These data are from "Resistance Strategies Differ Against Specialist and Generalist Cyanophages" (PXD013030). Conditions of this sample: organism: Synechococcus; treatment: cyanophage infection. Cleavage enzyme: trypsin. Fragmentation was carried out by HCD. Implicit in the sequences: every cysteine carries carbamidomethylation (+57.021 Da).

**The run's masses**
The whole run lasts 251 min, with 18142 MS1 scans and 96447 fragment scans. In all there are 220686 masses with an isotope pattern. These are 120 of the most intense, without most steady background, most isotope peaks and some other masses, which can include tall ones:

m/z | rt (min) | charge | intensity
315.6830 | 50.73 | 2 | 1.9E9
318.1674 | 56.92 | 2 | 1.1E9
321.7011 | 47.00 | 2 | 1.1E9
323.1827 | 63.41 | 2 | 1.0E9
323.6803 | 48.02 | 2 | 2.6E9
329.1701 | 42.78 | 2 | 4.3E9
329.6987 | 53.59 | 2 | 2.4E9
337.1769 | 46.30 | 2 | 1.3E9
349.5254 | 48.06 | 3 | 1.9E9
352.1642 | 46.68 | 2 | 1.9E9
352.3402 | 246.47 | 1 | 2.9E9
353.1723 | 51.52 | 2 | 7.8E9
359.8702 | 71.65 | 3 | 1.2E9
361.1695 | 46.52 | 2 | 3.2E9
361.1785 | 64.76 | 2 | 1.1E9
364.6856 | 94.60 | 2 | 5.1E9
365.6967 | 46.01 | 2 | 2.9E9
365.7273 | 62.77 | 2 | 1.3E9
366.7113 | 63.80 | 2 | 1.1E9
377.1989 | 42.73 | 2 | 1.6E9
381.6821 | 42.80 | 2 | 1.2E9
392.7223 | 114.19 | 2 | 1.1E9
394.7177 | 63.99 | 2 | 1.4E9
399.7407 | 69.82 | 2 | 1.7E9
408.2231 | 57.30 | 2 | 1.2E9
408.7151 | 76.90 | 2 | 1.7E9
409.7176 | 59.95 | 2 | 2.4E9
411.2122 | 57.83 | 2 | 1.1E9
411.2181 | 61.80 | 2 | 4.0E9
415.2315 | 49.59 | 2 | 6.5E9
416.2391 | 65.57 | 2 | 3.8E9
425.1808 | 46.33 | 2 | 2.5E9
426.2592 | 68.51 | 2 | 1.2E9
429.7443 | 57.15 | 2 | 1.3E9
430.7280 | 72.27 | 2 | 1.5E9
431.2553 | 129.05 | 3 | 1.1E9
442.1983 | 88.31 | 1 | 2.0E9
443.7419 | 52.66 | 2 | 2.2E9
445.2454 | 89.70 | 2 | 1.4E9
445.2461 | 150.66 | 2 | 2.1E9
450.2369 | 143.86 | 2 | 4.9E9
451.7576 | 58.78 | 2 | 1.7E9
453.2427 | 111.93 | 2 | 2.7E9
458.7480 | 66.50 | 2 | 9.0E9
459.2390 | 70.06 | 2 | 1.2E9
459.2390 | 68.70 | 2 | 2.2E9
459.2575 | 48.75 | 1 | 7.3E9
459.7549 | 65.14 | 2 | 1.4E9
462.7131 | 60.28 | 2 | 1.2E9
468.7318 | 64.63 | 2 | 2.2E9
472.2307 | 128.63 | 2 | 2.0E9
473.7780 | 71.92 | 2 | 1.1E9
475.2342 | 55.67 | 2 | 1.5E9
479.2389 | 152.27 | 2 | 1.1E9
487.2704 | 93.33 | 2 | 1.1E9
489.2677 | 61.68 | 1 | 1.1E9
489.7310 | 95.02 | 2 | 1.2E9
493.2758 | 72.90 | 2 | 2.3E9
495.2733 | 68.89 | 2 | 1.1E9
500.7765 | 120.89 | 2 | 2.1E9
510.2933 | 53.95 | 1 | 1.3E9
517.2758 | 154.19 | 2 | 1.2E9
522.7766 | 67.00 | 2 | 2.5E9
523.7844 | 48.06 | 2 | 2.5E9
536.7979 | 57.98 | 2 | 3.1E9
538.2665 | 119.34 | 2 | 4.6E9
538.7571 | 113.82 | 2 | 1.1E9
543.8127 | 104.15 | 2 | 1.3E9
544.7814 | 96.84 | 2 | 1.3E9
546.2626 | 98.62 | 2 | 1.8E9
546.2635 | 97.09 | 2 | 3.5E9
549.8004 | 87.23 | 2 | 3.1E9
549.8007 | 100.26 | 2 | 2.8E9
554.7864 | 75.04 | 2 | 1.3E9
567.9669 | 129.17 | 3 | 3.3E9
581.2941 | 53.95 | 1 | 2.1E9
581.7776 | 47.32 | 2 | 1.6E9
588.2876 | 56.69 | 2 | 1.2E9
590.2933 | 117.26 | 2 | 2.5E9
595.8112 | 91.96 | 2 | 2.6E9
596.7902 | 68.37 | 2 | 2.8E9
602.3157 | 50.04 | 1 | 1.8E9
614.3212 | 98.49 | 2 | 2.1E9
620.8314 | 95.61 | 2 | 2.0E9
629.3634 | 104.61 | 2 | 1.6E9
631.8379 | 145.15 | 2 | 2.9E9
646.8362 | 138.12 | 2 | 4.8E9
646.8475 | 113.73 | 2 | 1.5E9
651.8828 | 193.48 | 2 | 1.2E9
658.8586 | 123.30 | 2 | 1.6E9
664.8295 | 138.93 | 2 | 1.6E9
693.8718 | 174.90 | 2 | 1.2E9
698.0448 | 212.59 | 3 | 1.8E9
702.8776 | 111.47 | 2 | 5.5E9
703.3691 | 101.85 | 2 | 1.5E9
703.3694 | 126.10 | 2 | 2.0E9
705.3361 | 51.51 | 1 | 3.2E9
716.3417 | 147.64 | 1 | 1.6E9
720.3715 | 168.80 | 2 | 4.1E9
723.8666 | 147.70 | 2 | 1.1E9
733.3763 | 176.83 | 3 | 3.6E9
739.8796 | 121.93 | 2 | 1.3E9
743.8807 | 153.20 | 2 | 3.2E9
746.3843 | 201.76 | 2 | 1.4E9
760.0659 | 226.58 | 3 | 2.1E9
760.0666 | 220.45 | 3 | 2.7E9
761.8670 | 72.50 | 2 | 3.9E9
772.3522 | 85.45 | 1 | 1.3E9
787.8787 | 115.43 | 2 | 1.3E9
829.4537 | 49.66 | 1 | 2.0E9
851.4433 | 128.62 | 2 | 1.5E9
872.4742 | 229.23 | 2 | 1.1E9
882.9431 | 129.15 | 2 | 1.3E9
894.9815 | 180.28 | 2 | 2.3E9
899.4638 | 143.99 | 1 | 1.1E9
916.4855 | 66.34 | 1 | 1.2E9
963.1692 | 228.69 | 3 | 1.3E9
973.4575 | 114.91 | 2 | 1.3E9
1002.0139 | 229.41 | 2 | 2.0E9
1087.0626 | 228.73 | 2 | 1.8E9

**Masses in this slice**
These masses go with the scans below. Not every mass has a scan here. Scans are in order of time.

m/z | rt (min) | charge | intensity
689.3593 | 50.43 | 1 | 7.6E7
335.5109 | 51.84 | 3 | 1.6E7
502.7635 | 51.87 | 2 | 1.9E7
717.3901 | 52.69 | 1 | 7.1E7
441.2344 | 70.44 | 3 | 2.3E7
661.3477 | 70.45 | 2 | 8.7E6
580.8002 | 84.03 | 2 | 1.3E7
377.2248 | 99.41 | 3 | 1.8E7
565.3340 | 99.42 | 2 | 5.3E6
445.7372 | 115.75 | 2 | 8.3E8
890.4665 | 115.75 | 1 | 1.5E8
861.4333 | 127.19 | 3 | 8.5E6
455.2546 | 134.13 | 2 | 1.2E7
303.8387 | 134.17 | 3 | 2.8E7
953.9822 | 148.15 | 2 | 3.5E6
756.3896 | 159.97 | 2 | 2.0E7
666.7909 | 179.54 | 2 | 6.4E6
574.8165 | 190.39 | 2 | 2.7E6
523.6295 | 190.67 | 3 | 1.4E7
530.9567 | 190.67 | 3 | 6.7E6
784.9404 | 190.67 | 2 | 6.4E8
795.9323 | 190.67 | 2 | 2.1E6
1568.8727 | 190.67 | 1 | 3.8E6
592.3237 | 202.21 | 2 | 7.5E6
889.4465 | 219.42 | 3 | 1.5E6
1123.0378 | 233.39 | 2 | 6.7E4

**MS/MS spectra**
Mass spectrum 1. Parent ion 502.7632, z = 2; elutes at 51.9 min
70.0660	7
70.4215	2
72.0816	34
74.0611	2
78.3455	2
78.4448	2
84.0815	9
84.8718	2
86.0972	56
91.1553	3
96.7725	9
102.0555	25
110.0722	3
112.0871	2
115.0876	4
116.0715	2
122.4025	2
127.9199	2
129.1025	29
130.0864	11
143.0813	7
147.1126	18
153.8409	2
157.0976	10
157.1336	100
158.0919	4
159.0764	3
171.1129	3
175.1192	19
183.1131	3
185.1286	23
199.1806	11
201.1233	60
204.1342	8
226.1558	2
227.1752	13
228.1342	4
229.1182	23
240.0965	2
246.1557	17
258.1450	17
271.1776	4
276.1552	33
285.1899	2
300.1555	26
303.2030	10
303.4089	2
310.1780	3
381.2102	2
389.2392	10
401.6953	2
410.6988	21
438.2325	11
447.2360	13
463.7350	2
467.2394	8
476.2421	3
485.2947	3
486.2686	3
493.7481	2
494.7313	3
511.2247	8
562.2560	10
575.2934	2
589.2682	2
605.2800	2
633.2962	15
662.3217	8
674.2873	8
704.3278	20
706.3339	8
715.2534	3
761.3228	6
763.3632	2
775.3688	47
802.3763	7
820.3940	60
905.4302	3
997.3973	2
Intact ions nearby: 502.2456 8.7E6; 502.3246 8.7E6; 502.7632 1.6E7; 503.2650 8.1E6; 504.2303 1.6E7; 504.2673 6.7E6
Best candidate: AIGTSHGAYK (prob. 99%)
Explained peaks:
74.0611: Imm-T
84.0815: Imm-K-NH3
86.0972: Imm-L/I
110.0722: Imm-H
129.1025: y1-H2O
130.0864: y1-NH3
147.1126: y1
157.1336: a2
185.1286: b2
310.1780: y2
381.2102: y3
401.6953: y8-H2O^2
410.6988: y8^2
438.2325: y4
467.2394: y9^2
493.7481: prec-H2O^2
575.2934: y5
662.3217: y6
763.3632: y7
802.3763: y8-H2O
820.3940: y8

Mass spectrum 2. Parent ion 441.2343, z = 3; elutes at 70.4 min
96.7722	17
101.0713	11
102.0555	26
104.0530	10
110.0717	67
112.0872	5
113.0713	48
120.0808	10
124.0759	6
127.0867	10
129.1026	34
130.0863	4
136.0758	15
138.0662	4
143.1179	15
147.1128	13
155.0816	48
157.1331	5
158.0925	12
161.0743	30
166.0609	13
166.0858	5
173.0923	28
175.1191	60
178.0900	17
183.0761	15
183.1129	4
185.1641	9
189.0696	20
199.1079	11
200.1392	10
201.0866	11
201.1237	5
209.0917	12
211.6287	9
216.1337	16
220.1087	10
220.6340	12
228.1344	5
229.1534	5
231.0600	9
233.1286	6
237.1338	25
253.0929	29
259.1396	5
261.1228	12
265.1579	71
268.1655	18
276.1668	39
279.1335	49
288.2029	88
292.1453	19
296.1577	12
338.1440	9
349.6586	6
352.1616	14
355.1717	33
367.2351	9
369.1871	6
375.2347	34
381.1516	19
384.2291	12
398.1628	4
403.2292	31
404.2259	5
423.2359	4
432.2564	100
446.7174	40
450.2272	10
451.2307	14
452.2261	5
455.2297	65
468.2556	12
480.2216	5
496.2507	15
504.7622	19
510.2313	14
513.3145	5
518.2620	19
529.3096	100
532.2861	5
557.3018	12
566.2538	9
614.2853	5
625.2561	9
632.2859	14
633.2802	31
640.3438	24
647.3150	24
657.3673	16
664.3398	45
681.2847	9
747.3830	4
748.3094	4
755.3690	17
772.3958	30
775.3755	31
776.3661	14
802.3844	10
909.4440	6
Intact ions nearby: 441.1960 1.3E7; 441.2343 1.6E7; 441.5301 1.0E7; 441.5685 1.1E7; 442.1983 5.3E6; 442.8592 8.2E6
Best candidate: EAIVHDQPGVTR (prob. 99%)
Explained peaks:
101.0713: Imm-Q
102.0555: a1
110.0717: Imm-H
112.0872: Imm-R-NH3
127.0867: int. PG-CO
155.0816: int. PG
158.0925: y1-NH3
173.0923: a2
175.1191: y1
183.0761: b2-H2O
183.1129: int. VT-H2O
201.0866: b2
201.1237: int. VT
237.1338: int. VH
253.0929: int. HD
259.1396: y2-NH3
265.1579: y5^2
276.1668: y2
296.1577: b3-H2O
352.1616: int. VHD
375.2347: y3
381.1516: int. HDQ
432.2564: y4
446.7174: y8-NH3^2
455.2297: y8^2
480.2216: int. VHDQ
496.2507: y9-NH3^2
504.7622: y9^2
529.3096: y5
532.2861: b5-H2O
640.3438: y6-NH3
647.3150: b6-H2O
657.3673: y6
755.3690: y7-NH3
772.3958: y7
775.3755: b7-H2O

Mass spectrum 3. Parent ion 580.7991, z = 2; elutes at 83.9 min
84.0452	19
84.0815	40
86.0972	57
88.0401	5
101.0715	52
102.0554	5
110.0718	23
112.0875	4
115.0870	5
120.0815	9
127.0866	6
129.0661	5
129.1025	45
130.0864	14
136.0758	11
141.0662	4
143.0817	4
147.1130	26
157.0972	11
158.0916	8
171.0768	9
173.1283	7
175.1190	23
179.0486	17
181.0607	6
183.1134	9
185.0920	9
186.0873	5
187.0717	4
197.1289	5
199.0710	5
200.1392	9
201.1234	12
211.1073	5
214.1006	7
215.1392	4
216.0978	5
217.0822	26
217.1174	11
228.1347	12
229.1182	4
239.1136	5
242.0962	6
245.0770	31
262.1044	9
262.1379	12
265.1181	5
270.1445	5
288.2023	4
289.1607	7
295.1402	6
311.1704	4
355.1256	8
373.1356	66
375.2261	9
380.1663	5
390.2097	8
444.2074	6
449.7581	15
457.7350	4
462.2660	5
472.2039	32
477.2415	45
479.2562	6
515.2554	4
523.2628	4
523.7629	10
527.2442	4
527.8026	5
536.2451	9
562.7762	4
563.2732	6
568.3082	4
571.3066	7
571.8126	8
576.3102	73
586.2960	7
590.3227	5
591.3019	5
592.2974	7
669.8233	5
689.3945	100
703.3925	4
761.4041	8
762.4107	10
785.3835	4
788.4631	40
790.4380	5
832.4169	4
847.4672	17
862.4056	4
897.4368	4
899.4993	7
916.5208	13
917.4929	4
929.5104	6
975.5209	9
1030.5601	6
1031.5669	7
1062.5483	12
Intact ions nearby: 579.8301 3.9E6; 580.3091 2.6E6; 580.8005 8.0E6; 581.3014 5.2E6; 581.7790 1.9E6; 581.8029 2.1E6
Best candidate: DEQVIVSTNR (prob. 99%)
Explained peaks:
84.0452: Imm-E-H2O
86.0972: Imm-L/I
88.0401: a1
101.0715: Imm-Q
102.0554: Imm-E
112.0875: Imm-R-NH3
158.0916: y1-NH3
175.1190: y1
200.1392: int. QV-CO
216.0978: int. TN
217.0822: a2
228.1347: int. QV
245.0770: b2
289.1607: y2
355.1256: b3-H2O
373.1356: b3
390.2097: y3
444.2074: a4
449.7581: y8-H2O^2
472.2039: b4
477.2415: y4
576.3102: y5
689.3945: y6
788.4631: y7
899.4993: y8-NH3
916.5208: y8

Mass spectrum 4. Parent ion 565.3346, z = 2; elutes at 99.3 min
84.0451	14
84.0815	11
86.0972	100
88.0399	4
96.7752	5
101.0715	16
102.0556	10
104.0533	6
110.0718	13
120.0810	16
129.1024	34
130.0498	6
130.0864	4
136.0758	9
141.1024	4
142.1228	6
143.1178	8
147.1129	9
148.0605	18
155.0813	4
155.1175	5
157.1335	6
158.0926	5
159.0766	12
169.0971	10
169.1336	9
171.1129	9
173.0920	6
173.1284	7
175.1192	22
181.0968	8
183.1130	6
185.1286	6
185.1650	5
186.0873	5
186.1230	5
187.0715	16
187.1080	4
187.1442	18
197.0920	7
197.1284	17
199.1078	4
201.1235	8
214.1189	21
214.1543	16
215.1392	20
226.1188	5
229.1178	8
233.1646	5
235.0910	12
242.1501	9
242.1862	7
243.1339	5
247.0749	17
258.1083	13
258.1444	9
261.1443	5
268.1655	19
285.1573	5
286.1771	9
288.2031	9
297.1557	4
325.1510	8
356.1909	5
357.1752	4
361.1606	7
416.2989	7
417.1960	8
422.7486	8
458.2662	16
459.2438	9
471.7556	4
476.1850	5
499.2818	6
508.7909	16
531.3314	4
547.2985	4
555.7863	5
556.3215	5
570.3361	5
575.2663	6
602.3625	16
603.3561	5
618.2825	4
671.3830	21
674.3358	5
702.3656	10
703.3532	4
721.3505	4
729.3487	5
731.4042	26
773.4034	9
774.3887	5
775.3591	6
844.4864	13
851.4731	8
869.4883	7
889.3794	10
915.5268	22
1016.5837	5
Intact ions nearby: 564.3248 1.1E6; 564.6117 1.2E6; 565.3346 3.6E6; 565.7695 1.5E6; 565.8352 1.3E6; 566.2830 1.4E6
Best candidate: LTALEADKIR (prob. 99%)
Explained peaks:
84.0451: Imm-E-H2O
84.0815: Imm-K-NH3
86.0972: Imm-L/I
88.0399: Imm-D
102.0556: Imm-E
158.0926: y1-NH3
175.1192: y1
187.1442: a2
197.1284: b2-H2O
215.1392: b2
268.1655: b3-H2O
286.1771: b3
288.2031: y2
416.2989: y3
422.7486: y7^2
458.2662: y8^2
508.7909: y9^2
602.3625: y5
731.4042: y6
844.4864: y7
915.5268: y8
1016.5837: y9

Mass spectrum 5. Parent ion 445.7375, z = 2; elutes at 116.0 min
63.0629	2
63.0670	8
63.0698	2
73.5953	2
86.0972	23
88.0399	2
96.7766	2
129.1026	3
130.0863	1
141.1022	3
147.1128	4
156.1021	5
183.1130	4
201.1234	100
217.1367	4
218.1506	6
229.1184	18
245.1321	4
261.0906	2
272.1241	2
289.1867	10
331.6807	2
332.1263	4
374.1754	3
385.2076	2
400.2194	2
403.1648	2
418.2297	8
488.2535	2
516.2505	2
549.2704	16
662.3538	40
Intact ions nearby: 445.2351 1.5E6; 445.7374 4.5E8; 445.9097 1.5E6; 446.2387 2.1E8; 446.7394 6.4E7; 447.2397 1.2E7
Best candidate: DILMEAAK (prob. 99%)
Explained peaks:
86.0972: Imm-L/I
88.0399: a1
129.1026: y1-H2O
130.0863: y1-NH3
147.1128: y1
201.1234: a2
217.1367: int. LM-CO
218.1506: y2
229.1184: b2
245.1321: int. LM
261.0906: int. ME
272.1241: int. EAA
289.1867: y3
331.6807: y6^2
332.1263: int. MEA
374.1754: int. LME
400.2194: y4-H2O
403.1648: int. MEAA
418.2297: y4
549.2704: y5
662.3538: y6

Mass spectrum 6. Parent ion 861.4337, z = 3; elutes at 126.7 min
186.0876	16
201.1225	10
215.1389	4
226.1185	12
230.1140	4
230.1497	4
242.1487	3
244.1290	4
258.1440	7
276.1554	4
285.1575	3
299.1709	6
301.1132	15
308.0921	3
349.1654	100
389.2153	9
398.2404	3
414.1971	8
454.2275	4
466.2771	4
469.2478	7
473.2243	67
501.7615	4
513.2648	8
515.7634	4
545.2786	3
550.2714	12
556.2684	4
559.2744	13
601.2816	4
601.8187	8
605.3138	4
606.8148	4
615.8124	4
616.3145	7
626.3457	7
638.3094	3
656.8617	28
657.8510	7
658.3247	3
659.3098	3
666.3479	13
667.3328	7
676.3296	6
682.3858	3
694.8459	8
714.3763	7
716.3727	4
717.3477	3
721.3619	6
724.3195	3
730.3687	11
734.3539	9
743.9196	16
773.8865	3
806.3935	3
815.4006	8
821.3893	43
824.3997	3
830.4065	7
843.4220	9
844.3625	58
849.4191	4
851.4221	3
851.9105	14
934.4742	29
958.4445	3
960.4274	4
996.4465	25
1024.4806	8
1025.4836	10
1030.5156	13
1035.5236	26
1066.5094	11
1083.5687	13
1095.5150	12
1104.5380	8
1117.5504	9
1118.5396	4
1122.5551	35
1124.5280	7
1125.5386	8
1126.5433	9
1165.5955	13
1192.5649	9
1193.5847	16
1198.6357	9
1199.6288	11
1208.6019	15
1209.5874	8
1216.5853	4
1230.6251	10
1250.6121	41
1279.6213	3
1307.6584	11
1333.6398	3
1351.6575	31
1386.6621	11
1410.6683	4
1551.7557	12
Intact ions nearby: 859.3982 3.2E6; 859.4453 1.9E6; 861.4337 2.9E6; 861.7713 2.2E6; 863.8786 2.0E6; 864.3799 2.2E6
Best candidate: DKGSGKEQSISITGASTLSDNEVEK at M+2 (prob. 90%)
Explained peaks:
226.1185: b2-H2O
244.1290: b2
258.1440: y2-H2O
276.1554: y2
515.7634: b10^2
550.2714: b11-H2O^2
556.2684: b6-NH3
559.2744: b11^2
601.2816: y5-NH3
606.8148: b12-H2O^2
615.8124: b12^2
616.3145: b12^2 isotope
666.3479: b13^2
694.8459: b14^2
721.3619: b15-H2O^2
730.3687: b15^2
773.8865: b16^2
815.4006: b17-H2O^2
824.3997: b17^2
830.4065: b8
1030.5156: b10
1117.5504: b11
1192.5649: y11
1230.6251: b12

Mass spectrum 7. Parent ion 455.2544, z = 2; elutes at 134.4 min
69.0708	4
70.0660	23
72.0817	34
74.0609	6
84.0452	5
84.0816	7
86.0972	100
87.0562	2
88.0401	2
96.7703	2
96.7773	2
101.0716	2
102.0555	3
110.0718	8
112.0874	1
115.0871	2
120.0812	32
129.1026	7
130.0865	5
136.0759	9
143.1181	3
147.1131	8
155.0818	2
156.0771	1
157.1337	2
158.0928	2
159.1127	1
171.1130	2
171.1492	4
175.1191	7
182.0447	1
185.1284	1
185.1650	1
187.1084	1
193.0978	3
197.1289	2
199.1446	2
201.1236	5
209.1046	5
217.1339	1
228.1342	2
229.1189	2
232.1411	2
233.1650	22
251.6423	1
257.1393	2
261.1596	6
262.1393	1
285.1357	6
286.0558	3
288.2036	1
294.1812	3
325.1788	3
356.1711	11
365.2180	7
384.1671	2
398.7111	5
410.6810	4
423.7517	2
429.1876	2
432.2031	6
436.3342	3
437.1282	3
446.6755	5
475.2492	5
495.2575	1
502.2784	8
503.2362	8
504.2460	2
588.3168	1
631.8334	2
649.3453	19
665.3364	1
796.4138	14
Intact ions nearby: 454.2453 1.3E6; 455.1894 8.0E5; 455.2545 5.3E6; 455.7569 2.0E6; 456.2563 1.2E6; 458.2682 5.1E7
Best candidate: IFFHAFK (prob. 99%)
Explained peaks:
84.0816: Imm-K-NH3
86.0972: Imm-L/I
110.0718: Imm-H
120.0812: Imm-F
129.1026: y1-H2O
130.0865: y1-NH3
147.1131: y1
209.1046: int. HA
233.1650: a2
251.6423: y4^2
257.1393: int. FH-CO
261.1596: b2
285.1357: int. FH
294.1812: y2
325.1788: y5^2
356.1711: int. FHA
365.2180: y3
398.7111: y6^2
432.2031: int. FFH
502.2784: y4
503.2362: int. FFHA
649.3453: y5
796.4138: y6

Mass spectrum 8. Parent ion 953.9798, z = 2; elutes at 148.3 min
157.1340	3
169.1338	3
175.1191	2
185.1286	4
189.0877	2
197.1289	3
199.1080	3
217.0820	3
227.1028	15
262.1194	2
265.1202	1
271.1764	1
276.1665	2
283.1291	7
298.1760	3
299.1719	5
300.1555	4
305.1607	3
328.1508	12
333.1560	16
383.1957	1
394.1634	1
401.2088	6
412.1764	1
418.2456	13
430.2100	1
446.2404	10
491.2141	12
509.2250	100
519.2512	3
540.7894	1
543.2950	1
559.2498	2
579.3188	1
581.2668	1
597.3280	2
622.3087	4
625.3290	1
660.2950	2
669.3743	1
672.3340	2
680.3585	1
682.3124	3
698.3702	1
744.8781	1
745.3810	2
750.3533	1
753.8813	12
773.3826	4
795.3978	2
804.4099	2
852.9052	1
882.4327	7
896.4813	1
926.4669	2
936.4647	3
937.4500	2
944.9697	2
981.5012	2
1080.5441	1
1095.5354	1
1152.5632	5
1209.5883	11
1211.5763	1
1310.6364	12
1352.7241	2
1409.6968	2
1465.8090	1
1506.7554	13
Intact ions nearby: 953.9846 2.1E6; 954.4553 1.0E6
Best candidate: ALN(+0.98)TPVTGGNVSLYNETR (prob. 98%)
Explained peaks:
157.1340: a2
175.1191: y1
185.1286: b2
276.1665: y2
283.1291: b3-NH3
298.1760: int. TPV
300.1555: b3
383.1957: b4-H2O
401.2088: b4
519.2512: y4
579.3188: b6-H2O
597.3280: b6
680.3585: b7-H2O
682.3124: y5
698.3702: b7
744.8781: y14-H2O^2
753.8813: y14^2
795.3978: y6
804.4099: y15^2
852.9052: y16-H2O^2
882.4327: y7
926.4669: b10
944.9697: prec-H2O^2
981.5012: y8
1095.5354: y9
1152.5632: y10
1209.5883: y11
1310.6364: y12
1409.6968: y13
1506.7554: y14

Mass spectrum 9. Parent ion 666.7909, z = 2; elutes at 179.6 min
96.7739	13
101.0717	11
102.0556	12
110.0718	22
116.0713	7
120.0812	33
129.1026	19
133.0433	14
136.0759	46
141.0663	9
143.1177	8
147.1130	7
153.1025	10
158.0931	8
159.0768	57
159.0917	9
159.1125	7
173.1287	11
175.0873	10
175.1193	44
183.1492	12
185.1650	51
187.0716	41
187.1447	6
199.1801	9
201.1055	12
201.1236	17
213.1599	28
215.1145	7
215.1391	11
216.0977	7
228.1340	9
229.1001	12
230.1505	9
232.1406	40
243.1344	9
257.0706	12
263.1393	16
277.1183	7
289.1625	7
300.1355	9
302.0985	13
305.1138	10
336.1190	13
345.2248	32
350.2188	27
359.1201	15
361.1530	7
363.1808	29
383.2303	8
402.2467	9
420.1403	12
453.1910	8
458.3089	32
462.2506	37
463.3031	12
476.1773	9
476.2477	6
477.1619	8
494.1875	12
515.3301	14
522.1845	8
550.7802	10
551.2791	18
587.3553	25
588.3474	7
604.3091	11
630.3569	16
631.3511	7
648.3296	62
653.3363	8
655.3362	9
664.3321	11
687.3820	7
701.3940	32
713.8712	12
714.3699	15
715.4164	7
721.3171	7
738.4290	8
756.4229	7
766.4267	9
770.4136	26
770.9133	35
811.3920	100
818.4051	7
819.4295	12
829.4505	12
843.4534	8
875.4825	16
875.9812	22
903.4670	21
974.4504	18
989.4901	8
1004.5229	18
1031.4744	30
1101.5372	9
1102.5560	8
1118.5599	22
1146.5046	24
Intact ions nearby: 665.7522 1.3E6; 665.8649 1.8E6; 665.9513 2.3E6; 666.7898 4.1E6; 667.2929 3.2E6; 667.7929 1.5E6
Best candidate: DADGYFW(+15.99)VMGR (prob. 98%)
Explained peaks:
120.0812: Imm-F
136.0759: Imm-Y
158.0931: y1-NH3
159.0768: a2
159.0917: Imm-W
175.1193: y1
187.0716: b2
215.1145: y2-NH3
232.1406: y2
302.0985: b3
336.1190: int. DGY
359.1201: b4
363.1808: y3
462.2506: y4
494.1875: a5
522.1845: b5
811.3920: y6
974.4504: y7
1031.4744: y8
1146.5046: y9

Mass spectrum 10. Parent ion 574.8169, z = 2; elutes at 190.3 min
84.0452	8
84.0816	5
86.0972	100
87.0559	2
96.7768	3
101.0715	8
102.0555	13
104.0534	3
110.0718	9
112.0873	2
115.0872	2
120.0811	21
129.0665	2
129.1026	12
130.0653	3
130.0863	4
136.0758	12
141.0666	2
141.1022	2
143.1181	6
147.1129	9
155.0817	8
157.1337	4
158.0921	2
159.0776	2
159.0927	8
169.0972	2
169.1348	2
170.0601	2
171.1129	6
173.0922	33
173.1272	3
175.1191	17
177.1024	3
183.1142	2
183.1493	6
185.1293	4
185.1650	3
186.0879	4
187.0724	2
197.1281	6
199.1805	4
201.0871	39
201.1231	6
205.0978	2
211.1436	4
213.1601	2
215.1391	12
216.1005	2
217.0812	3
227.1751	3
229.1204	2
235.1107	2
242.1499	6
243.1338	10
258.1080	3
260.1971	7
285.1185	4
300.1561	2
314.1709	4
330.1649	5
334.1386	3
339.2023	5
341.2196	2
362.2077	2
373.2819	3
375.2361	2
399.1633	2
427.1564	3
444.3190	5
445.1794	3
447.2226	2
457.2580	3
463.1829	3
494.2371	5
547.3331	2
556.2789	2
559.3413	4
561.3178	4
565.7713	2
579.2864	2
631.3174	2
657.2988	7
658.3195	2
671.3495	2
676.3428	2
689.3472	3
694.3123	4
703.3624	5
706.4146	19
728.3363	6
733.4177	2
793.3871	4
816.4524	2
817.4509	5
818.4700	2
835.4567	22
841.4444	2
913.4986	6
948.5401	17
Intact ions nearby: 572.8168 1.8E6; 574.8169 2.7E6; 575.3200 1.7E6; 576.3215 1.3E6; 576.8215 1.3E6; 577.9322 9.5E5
Best candidate: AEIEFDALLK (prob. 99%)
Explained peaks:
84.0452: Imm-E-H2O
84.0816: Imm-K-NH3
86.0972: Imm-L/I
102.0555: Imm-E
120.0811: Imm-F
129.1026: y1-H2O
130.0863: y1-NH3
147.1129: y1
157.1337: int. AL-CO
159.0776: int. DA-CO
173.0922: a2
185.1293: int. AL
187.0724: int. DA
199.1805: int. LL-CO
201.0871: b2
215.1391: int. EI-CO
227.1751: int. LL
243.1338: int. EI
260.1971: y2
300.1561: int. DAL
314.1709: b3
334.1386: int. FDA
373.2819: y3
444.3190: y4
447.2226: int. FDAL
463.1829: int. EFDA
559.3413: y5
706.4146: y6
817.4509: y7-H2O
835.4567: y7
948.5401: y8

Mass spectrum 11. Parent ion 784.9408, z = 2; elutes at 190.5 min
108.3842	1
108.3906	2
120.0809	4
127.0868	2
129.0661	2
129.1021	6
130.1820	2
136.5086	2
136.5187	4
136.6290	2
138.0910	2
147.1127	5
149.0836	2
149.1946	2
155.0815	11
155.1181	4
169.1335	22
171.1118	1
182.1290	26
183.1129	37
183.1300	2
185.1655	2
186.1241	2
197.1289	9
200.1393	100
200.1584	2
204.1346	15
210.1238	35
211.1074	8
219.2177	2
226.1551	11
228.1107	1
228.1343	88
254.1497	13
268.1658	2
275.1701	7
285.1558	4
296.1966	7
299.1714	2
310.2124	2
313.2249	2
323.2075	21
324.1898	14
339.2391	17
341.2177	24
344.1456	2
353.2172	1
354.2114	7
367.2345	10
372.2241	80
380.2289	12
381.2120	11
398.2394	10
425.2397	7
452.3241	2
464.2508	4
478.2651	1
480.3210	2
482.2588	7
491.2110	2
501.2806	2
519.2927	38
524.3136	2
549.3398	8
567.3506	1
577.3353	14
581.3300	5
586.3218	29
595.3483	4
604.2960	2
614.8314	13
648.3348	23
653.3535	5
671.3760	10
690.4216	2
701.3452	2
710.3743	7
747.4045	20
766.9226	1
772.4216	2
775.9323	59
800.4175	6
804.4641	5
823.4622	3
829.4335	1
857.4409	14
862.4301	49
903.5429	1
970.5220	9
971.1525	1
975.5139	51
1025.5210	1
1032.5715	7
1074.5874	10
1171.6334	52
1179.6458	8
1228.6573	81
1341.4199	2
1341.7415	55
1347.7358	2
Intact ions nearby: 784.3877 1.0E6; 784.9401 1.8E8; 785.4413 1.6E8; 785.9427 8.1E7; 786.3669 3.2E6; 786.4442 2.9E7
Best candidate: QVIGPVLDVEFPAGK (prob. 99%)
Explained peaks:
120.0809: Imm-F
127.0868: int. GP-CO
129.0661: int. AG
129.1021: y1-H2O
147.1127: y1
155.0815: int. GP
169.1335: int. PV-CO
171.1118: int. IG
186.1241: y2-H2O
197.1289: int. PV
200.1393: a2
204.1346: y2
210.1238: b2-H2O
211.1074: b2-NH3
228.1343: b2
254.1497: int. GPV
268.1658: int. IGP
275.1701: y3
310.2124: int. PVL
313.2249: a3
323.2075: b3-H2O
324.1898: b3-NH3
341.2177: b3
344.1456: int. DVE
354.2114: y4-H2O
367.2345: int. VIGP
372.2241: y4
380.2289: b4-H2O
381.2120: b4-NH3
398.2394: b4
425.2397: int. PVLD
478.2651: b5-NH3
491.2110: int. DVEF
519.2927: y5
577.3353: b6-NH3
586.3218: y11^2
614.8314: y12^2
648.3348: y6
653.3535: int. PVLDVE
671.3760: y13^2
690.4216: b7-NH3
747.4045: y7
775.9323: prec-H2O^2
804.4641: b8-H2O
862.4301: y8
975.5139: y9
1032.5715: b10-H2O
1074.5874: y10
1171.6334: y11
1179.6458: b11-H2O
1228.6573: y12
1341.7415: y13
1347.7358: b13-H2O

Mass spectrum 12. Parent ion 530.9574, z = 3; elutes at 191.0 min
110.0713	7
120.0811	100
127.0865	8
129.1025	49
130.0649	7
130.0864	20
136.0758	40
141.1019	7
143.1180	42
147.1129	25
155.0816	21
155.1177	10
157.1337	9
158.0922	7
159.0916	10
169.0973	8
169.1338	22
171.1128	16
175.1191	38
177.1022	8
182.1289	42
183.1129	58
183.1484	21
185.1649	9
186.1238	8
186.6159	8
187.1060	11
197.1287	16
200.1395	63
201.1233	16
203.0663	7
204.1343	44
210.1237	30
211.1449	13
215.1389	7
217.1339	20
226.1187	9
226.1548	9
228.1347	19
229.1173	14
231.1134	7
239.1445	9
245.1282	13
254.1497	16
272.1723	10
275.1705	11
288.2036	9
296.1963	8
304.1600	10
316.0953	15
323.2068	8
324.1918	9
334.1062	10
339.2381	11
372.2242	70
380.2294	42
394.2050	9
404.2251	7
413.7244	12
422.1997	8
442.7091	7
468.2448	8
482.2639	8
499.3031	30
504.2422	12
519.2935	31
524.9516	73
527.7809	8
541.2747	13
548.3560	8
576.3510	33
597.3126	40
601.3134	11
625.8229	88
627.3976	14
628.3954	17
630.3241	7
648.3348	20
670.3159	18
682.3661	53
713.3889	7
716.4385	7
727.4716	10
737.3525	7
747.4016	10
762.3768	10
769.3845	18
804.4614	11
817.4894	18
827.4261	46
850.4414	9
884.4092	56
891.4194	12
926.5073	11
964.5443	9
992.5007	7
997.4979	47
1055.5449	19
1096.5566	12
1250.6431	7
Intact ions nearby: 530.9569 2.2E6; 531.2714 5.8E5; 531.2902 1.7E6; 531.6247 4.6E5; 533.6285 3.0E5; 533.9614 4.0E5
Against scan 11, this peptide measures about 21.98 Da heavier. Shared peaks include scan 11's b2, y1, y2, y3, y4, y5, y6 and y7. Moved by the same mass, divided by the ion's charge: scan 11's y8 to 884.4092, y9 to 997.4979, y10 to 1096.5566, y11^2 to 597.3126, y12 to 1250.6431.
Best candidate: QVIGPVLDVEFPAGK + a sodium ion in place of a proton (+21.982 Da) (site open) (prob. 90%)
Explained peaks:
120.0811: Imm-F
127.0865: int. GP-CO
129.1025: y1-H2O
130.0864: y1-NH3
141.1019: int. PA-CO
143.1180: int. IG-CO
147.1129: y1
155.0816: int. GP
169.0973: int. PA
169.1338: int. PV-CO
171.1128: int. IG
186.1238: y2-H2O
186.6159: y4^2
187.1060: y2-NH3
197.1287: int. PV
200.1395: a2
201.1233: int. VE-CO
204.1343: y2
210.1237: b2-H2O
217.1339: int. FP-CO
226.1187: int. PAG
228.1347: b2
229.1173: int. VE
245.1282: int. FP
254.1497: int. GPV
275.1705: y3
323.2068: b3-H2O
324.1918: b3-NH3
372.2242: y4
380.2294: b4-H2O
442.7091: y8^2
519.2935: y5
524.9516: prec-H2O^3
576.3510: b6-H2O
597.3126: y11^2
625.8229: y12^2
630.3241: y6-H2O
648.3348: y6
682.3661: y13^2
747.4016: y7
827.4261: b8-NH3
884.4092: y8
997.4979: y9
1055.5449: b10-NH3
1096.5566: y10
1250.6431: y12

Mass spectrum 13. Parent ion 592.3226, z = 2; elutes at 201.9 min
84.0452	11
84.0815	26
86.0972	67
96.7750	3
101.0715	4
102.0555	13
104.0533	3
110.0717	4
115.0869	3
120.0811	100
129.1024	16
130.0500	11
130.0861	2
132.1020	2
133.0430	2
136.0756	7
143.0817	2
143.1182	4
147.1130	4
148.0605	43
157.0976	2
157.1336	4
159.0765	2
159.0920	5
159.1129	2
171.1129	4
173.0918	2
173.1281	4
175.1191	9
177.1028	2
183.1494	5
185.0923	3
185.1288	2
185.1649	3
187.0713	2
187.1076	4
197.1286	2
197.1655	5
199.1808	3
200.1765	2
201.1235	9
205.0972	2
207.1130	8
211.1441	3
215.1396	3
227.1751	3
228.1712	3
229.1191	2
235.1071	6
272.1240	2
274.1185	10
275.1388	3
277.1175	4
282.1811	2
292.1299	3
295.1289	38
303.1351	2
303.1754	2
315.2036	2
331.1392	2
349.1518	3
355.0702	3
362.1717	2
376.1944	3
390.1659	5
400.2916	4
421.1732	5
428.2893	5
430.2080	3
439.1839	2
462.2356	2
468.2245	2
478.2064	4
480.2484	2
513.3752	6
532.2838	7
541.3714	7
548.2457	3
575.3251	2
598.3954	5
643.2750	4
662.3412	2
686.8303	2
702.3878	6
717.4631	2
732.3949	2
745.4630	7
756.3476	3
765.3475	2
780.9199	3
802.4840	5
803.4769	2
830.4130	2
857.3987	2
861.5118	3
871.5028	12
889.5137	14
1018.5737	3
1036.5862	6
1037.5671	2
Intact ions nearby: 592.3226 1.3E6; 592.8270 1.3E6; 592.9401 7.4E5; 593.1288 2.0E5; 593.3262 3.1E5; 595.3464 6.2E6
Best candidate: KVSILGFGSFE (prob. 99%)
Explained peaks:
84.0452: Imm-E-H2O
84.0815: Imm-K-NH3
86.0972: Imm-L/I
102.0555: Imm-E
120.0811: Imm-F
130.0500: y1-H2O
143.1182: int. LG-CO
148.0605: y1
159.1129: int. VS-CO
171.1129: int. LG
173.1281: int. SI-CO
177.1028: int. GF-CO
187.1076: int. VS
199.1808: int. IL-CO
200.1765: a2
201.1235: int. SI
205.0972: int. GF
207.1130: int. SF-CO
211.1441: b2-NH3
227.1751: int. IL
228.1712: b2
235.1071: int. SF
274.1185: int. FGS-H2O
277.1175: y2-H2O
292.1299: int. FGS
295.1289: y2
315.2036: b3
349.1518: int. GFGS
400.2916: a4
421.1732: y4-H2O
428.2893: b4
439.1839: y4
513.3752: a5
541.3714: b5
598.3954: b6
643.2750: y6
717.4631: a7
745.4630: b7
802.4840: b8
871.5028: b9-H2O
889.5137: b9
1018.5737: b10-H2O
1036.5862: b10

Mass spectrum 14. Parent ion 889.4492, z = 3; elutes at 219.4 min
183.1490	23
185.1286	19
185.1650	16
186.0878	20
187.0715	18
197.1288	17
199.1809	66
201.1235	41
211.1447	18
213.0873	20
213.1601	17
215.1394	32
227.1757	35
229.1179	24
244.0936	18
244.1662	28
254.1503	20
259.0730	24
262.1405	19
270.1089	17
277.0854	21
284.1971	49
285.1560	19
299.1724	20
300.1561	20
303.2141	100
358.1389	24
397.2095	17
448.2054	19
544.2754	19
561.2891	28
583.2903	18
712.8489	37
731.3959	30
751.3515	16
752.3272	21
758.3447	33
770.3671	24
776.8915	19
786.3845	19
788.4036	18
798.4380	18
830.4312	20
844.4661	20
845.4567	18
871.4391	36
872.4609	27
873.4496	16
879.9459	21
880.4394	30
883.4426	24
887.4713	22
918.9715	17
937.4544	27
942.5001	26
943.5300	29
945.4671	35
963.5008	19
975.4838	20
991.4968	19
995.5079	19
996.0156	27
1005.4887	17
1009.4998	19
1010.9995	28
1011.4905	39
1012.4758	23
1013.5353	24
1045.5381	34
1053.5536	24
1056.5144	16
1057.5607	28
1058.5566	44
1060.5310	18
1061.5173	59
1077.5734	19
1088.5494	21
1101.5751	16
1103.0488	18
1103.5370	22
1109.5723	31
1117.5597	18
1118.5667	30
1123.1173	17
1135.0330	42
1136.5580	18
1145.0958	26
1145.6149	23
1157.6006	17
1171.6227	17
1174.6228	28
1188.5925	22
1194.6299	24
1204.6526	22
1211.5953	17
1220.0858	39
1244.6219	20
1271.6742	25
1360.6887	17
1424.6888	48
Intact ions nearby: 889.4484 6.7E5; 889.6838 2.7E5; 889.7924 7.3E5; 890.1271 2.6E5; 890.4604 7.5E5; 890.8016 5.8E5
Best candidate: IIGIM(+15.99)TFDDGGEVDDKVIAVLADDK at M+1 (prob. 50%); alternatively IIGIM(+15.99)TFDDGGEVDDKVIAVIADDK at M+1 (prob. 50%)
Explained peaks under the best match:
199.1809: a2
227.1757: b2
244.0936: int. GGE
262.1405: y2
284.1971: b3
300.1561: int. LAD
448.2054: y4
561.2891: y5
731.3959: y7
871.4391: y17-NH3^2
879.9459: y17^2
883.4426: prec-NH3^3
937.4544: y18^2
1010.9995: y19^2
1061.5173: y20^2
1109.5723: b21^2
1135.0330: y21^2
1145.0958: b22^2
1220.0858: y23^2

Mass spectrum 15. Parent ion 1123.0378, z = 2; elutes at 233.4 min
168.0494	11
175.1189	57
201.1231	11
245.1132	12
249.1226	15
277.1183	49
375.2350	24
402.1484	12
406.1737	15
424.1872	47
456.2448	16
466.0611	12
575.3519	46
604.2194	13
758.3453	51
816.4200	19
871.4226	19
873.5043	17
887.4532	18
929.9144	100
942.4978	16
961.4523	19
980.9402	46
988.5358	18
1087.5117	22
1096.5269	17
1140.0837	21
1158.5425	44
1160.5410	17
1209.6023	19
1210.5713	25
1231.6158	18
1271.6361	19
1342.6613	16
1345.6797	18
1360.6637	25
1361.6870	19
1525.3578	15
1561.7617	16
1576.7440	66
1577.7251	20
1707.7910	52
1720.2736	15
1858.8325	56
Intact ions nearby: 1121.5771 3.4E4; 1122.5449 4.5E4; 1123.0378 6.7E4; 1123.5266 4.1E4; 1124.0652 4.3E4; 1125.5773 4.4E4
Best candidate: EFFIMSEENEDGQLSLSIR at M+1 (prob. 99%)
Explained peaks:
175.1189: y1
249.1226: a2
277.1183: b2
375.2350: y3
406.1737: b3-H2O
424.1872: b3
575.3519: y5
873.5043: y8
988.5358: y9
1231.6158: y11
1342.6613: y12-H2O
1360.6637: y12
1576.7440: y14
1707.7910: y15

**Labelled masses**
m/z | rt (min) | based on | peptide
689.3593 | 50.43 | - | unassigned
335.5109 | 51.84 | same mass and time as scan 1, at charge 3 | AIGTSHGAYK
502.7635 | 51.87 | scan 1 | AIGTSHGAYK
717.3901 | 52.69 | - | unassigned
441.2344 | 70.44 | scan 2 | EAIVHDQPGVTR
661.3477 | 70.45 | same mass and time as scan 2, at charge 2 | EAIVHDQPGVTR
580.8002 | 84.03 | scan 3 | DEQVIVSTNR
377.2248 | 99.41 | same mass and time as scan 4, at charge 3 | LTALEADKIR
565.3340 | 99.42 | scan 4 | LTALEADKIR
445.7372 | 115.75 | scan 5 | DILMEAAK
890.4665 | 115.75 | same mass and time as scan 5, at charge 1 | DILMEAAK
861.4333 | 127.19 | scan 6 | DKGSGKEQSISITGASTLSDNEVEK at M+2
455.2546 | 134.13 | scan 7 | IFFHAFK
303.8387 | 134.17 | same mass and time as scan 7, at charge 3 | IFFHAFK
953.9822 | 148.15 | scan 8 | ALN(+0.98)TPVTGGNVSLYNETR
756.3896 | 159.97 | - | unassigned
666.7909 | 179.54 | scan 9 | DADGYFW(+15.99)VMGR
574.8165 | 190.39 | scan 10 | AEIEFDALLK
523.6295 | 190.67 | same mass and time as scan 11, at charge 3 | QVIGPVLDVEFPAGK
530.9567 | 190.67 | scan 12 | QVIGPVLDVEFPAGK and a sodium ion in place of a proton (+21.982 Da), position not fixed by the fragments
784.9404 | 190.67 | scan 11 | QVIGPVLDVEFPAGK
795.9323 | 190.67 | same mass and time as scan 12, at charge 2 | QVIGPVLDVEFPAGK + a sodium ion in place of a proton (+21.982 Da) (site open)
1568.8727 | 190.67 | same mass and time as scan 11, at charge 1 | QVIGPVLDVEFPAGK
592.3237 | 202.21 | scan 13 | KVSILGFGSFE
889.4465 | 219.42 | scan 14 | IIGIM(+15.99)TFDDGGEVDDKVIAVLADDK at M+1 (I or L uncertain)
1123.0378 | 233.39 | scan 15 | EFFIMSEENEDGQLSLSIR at M+1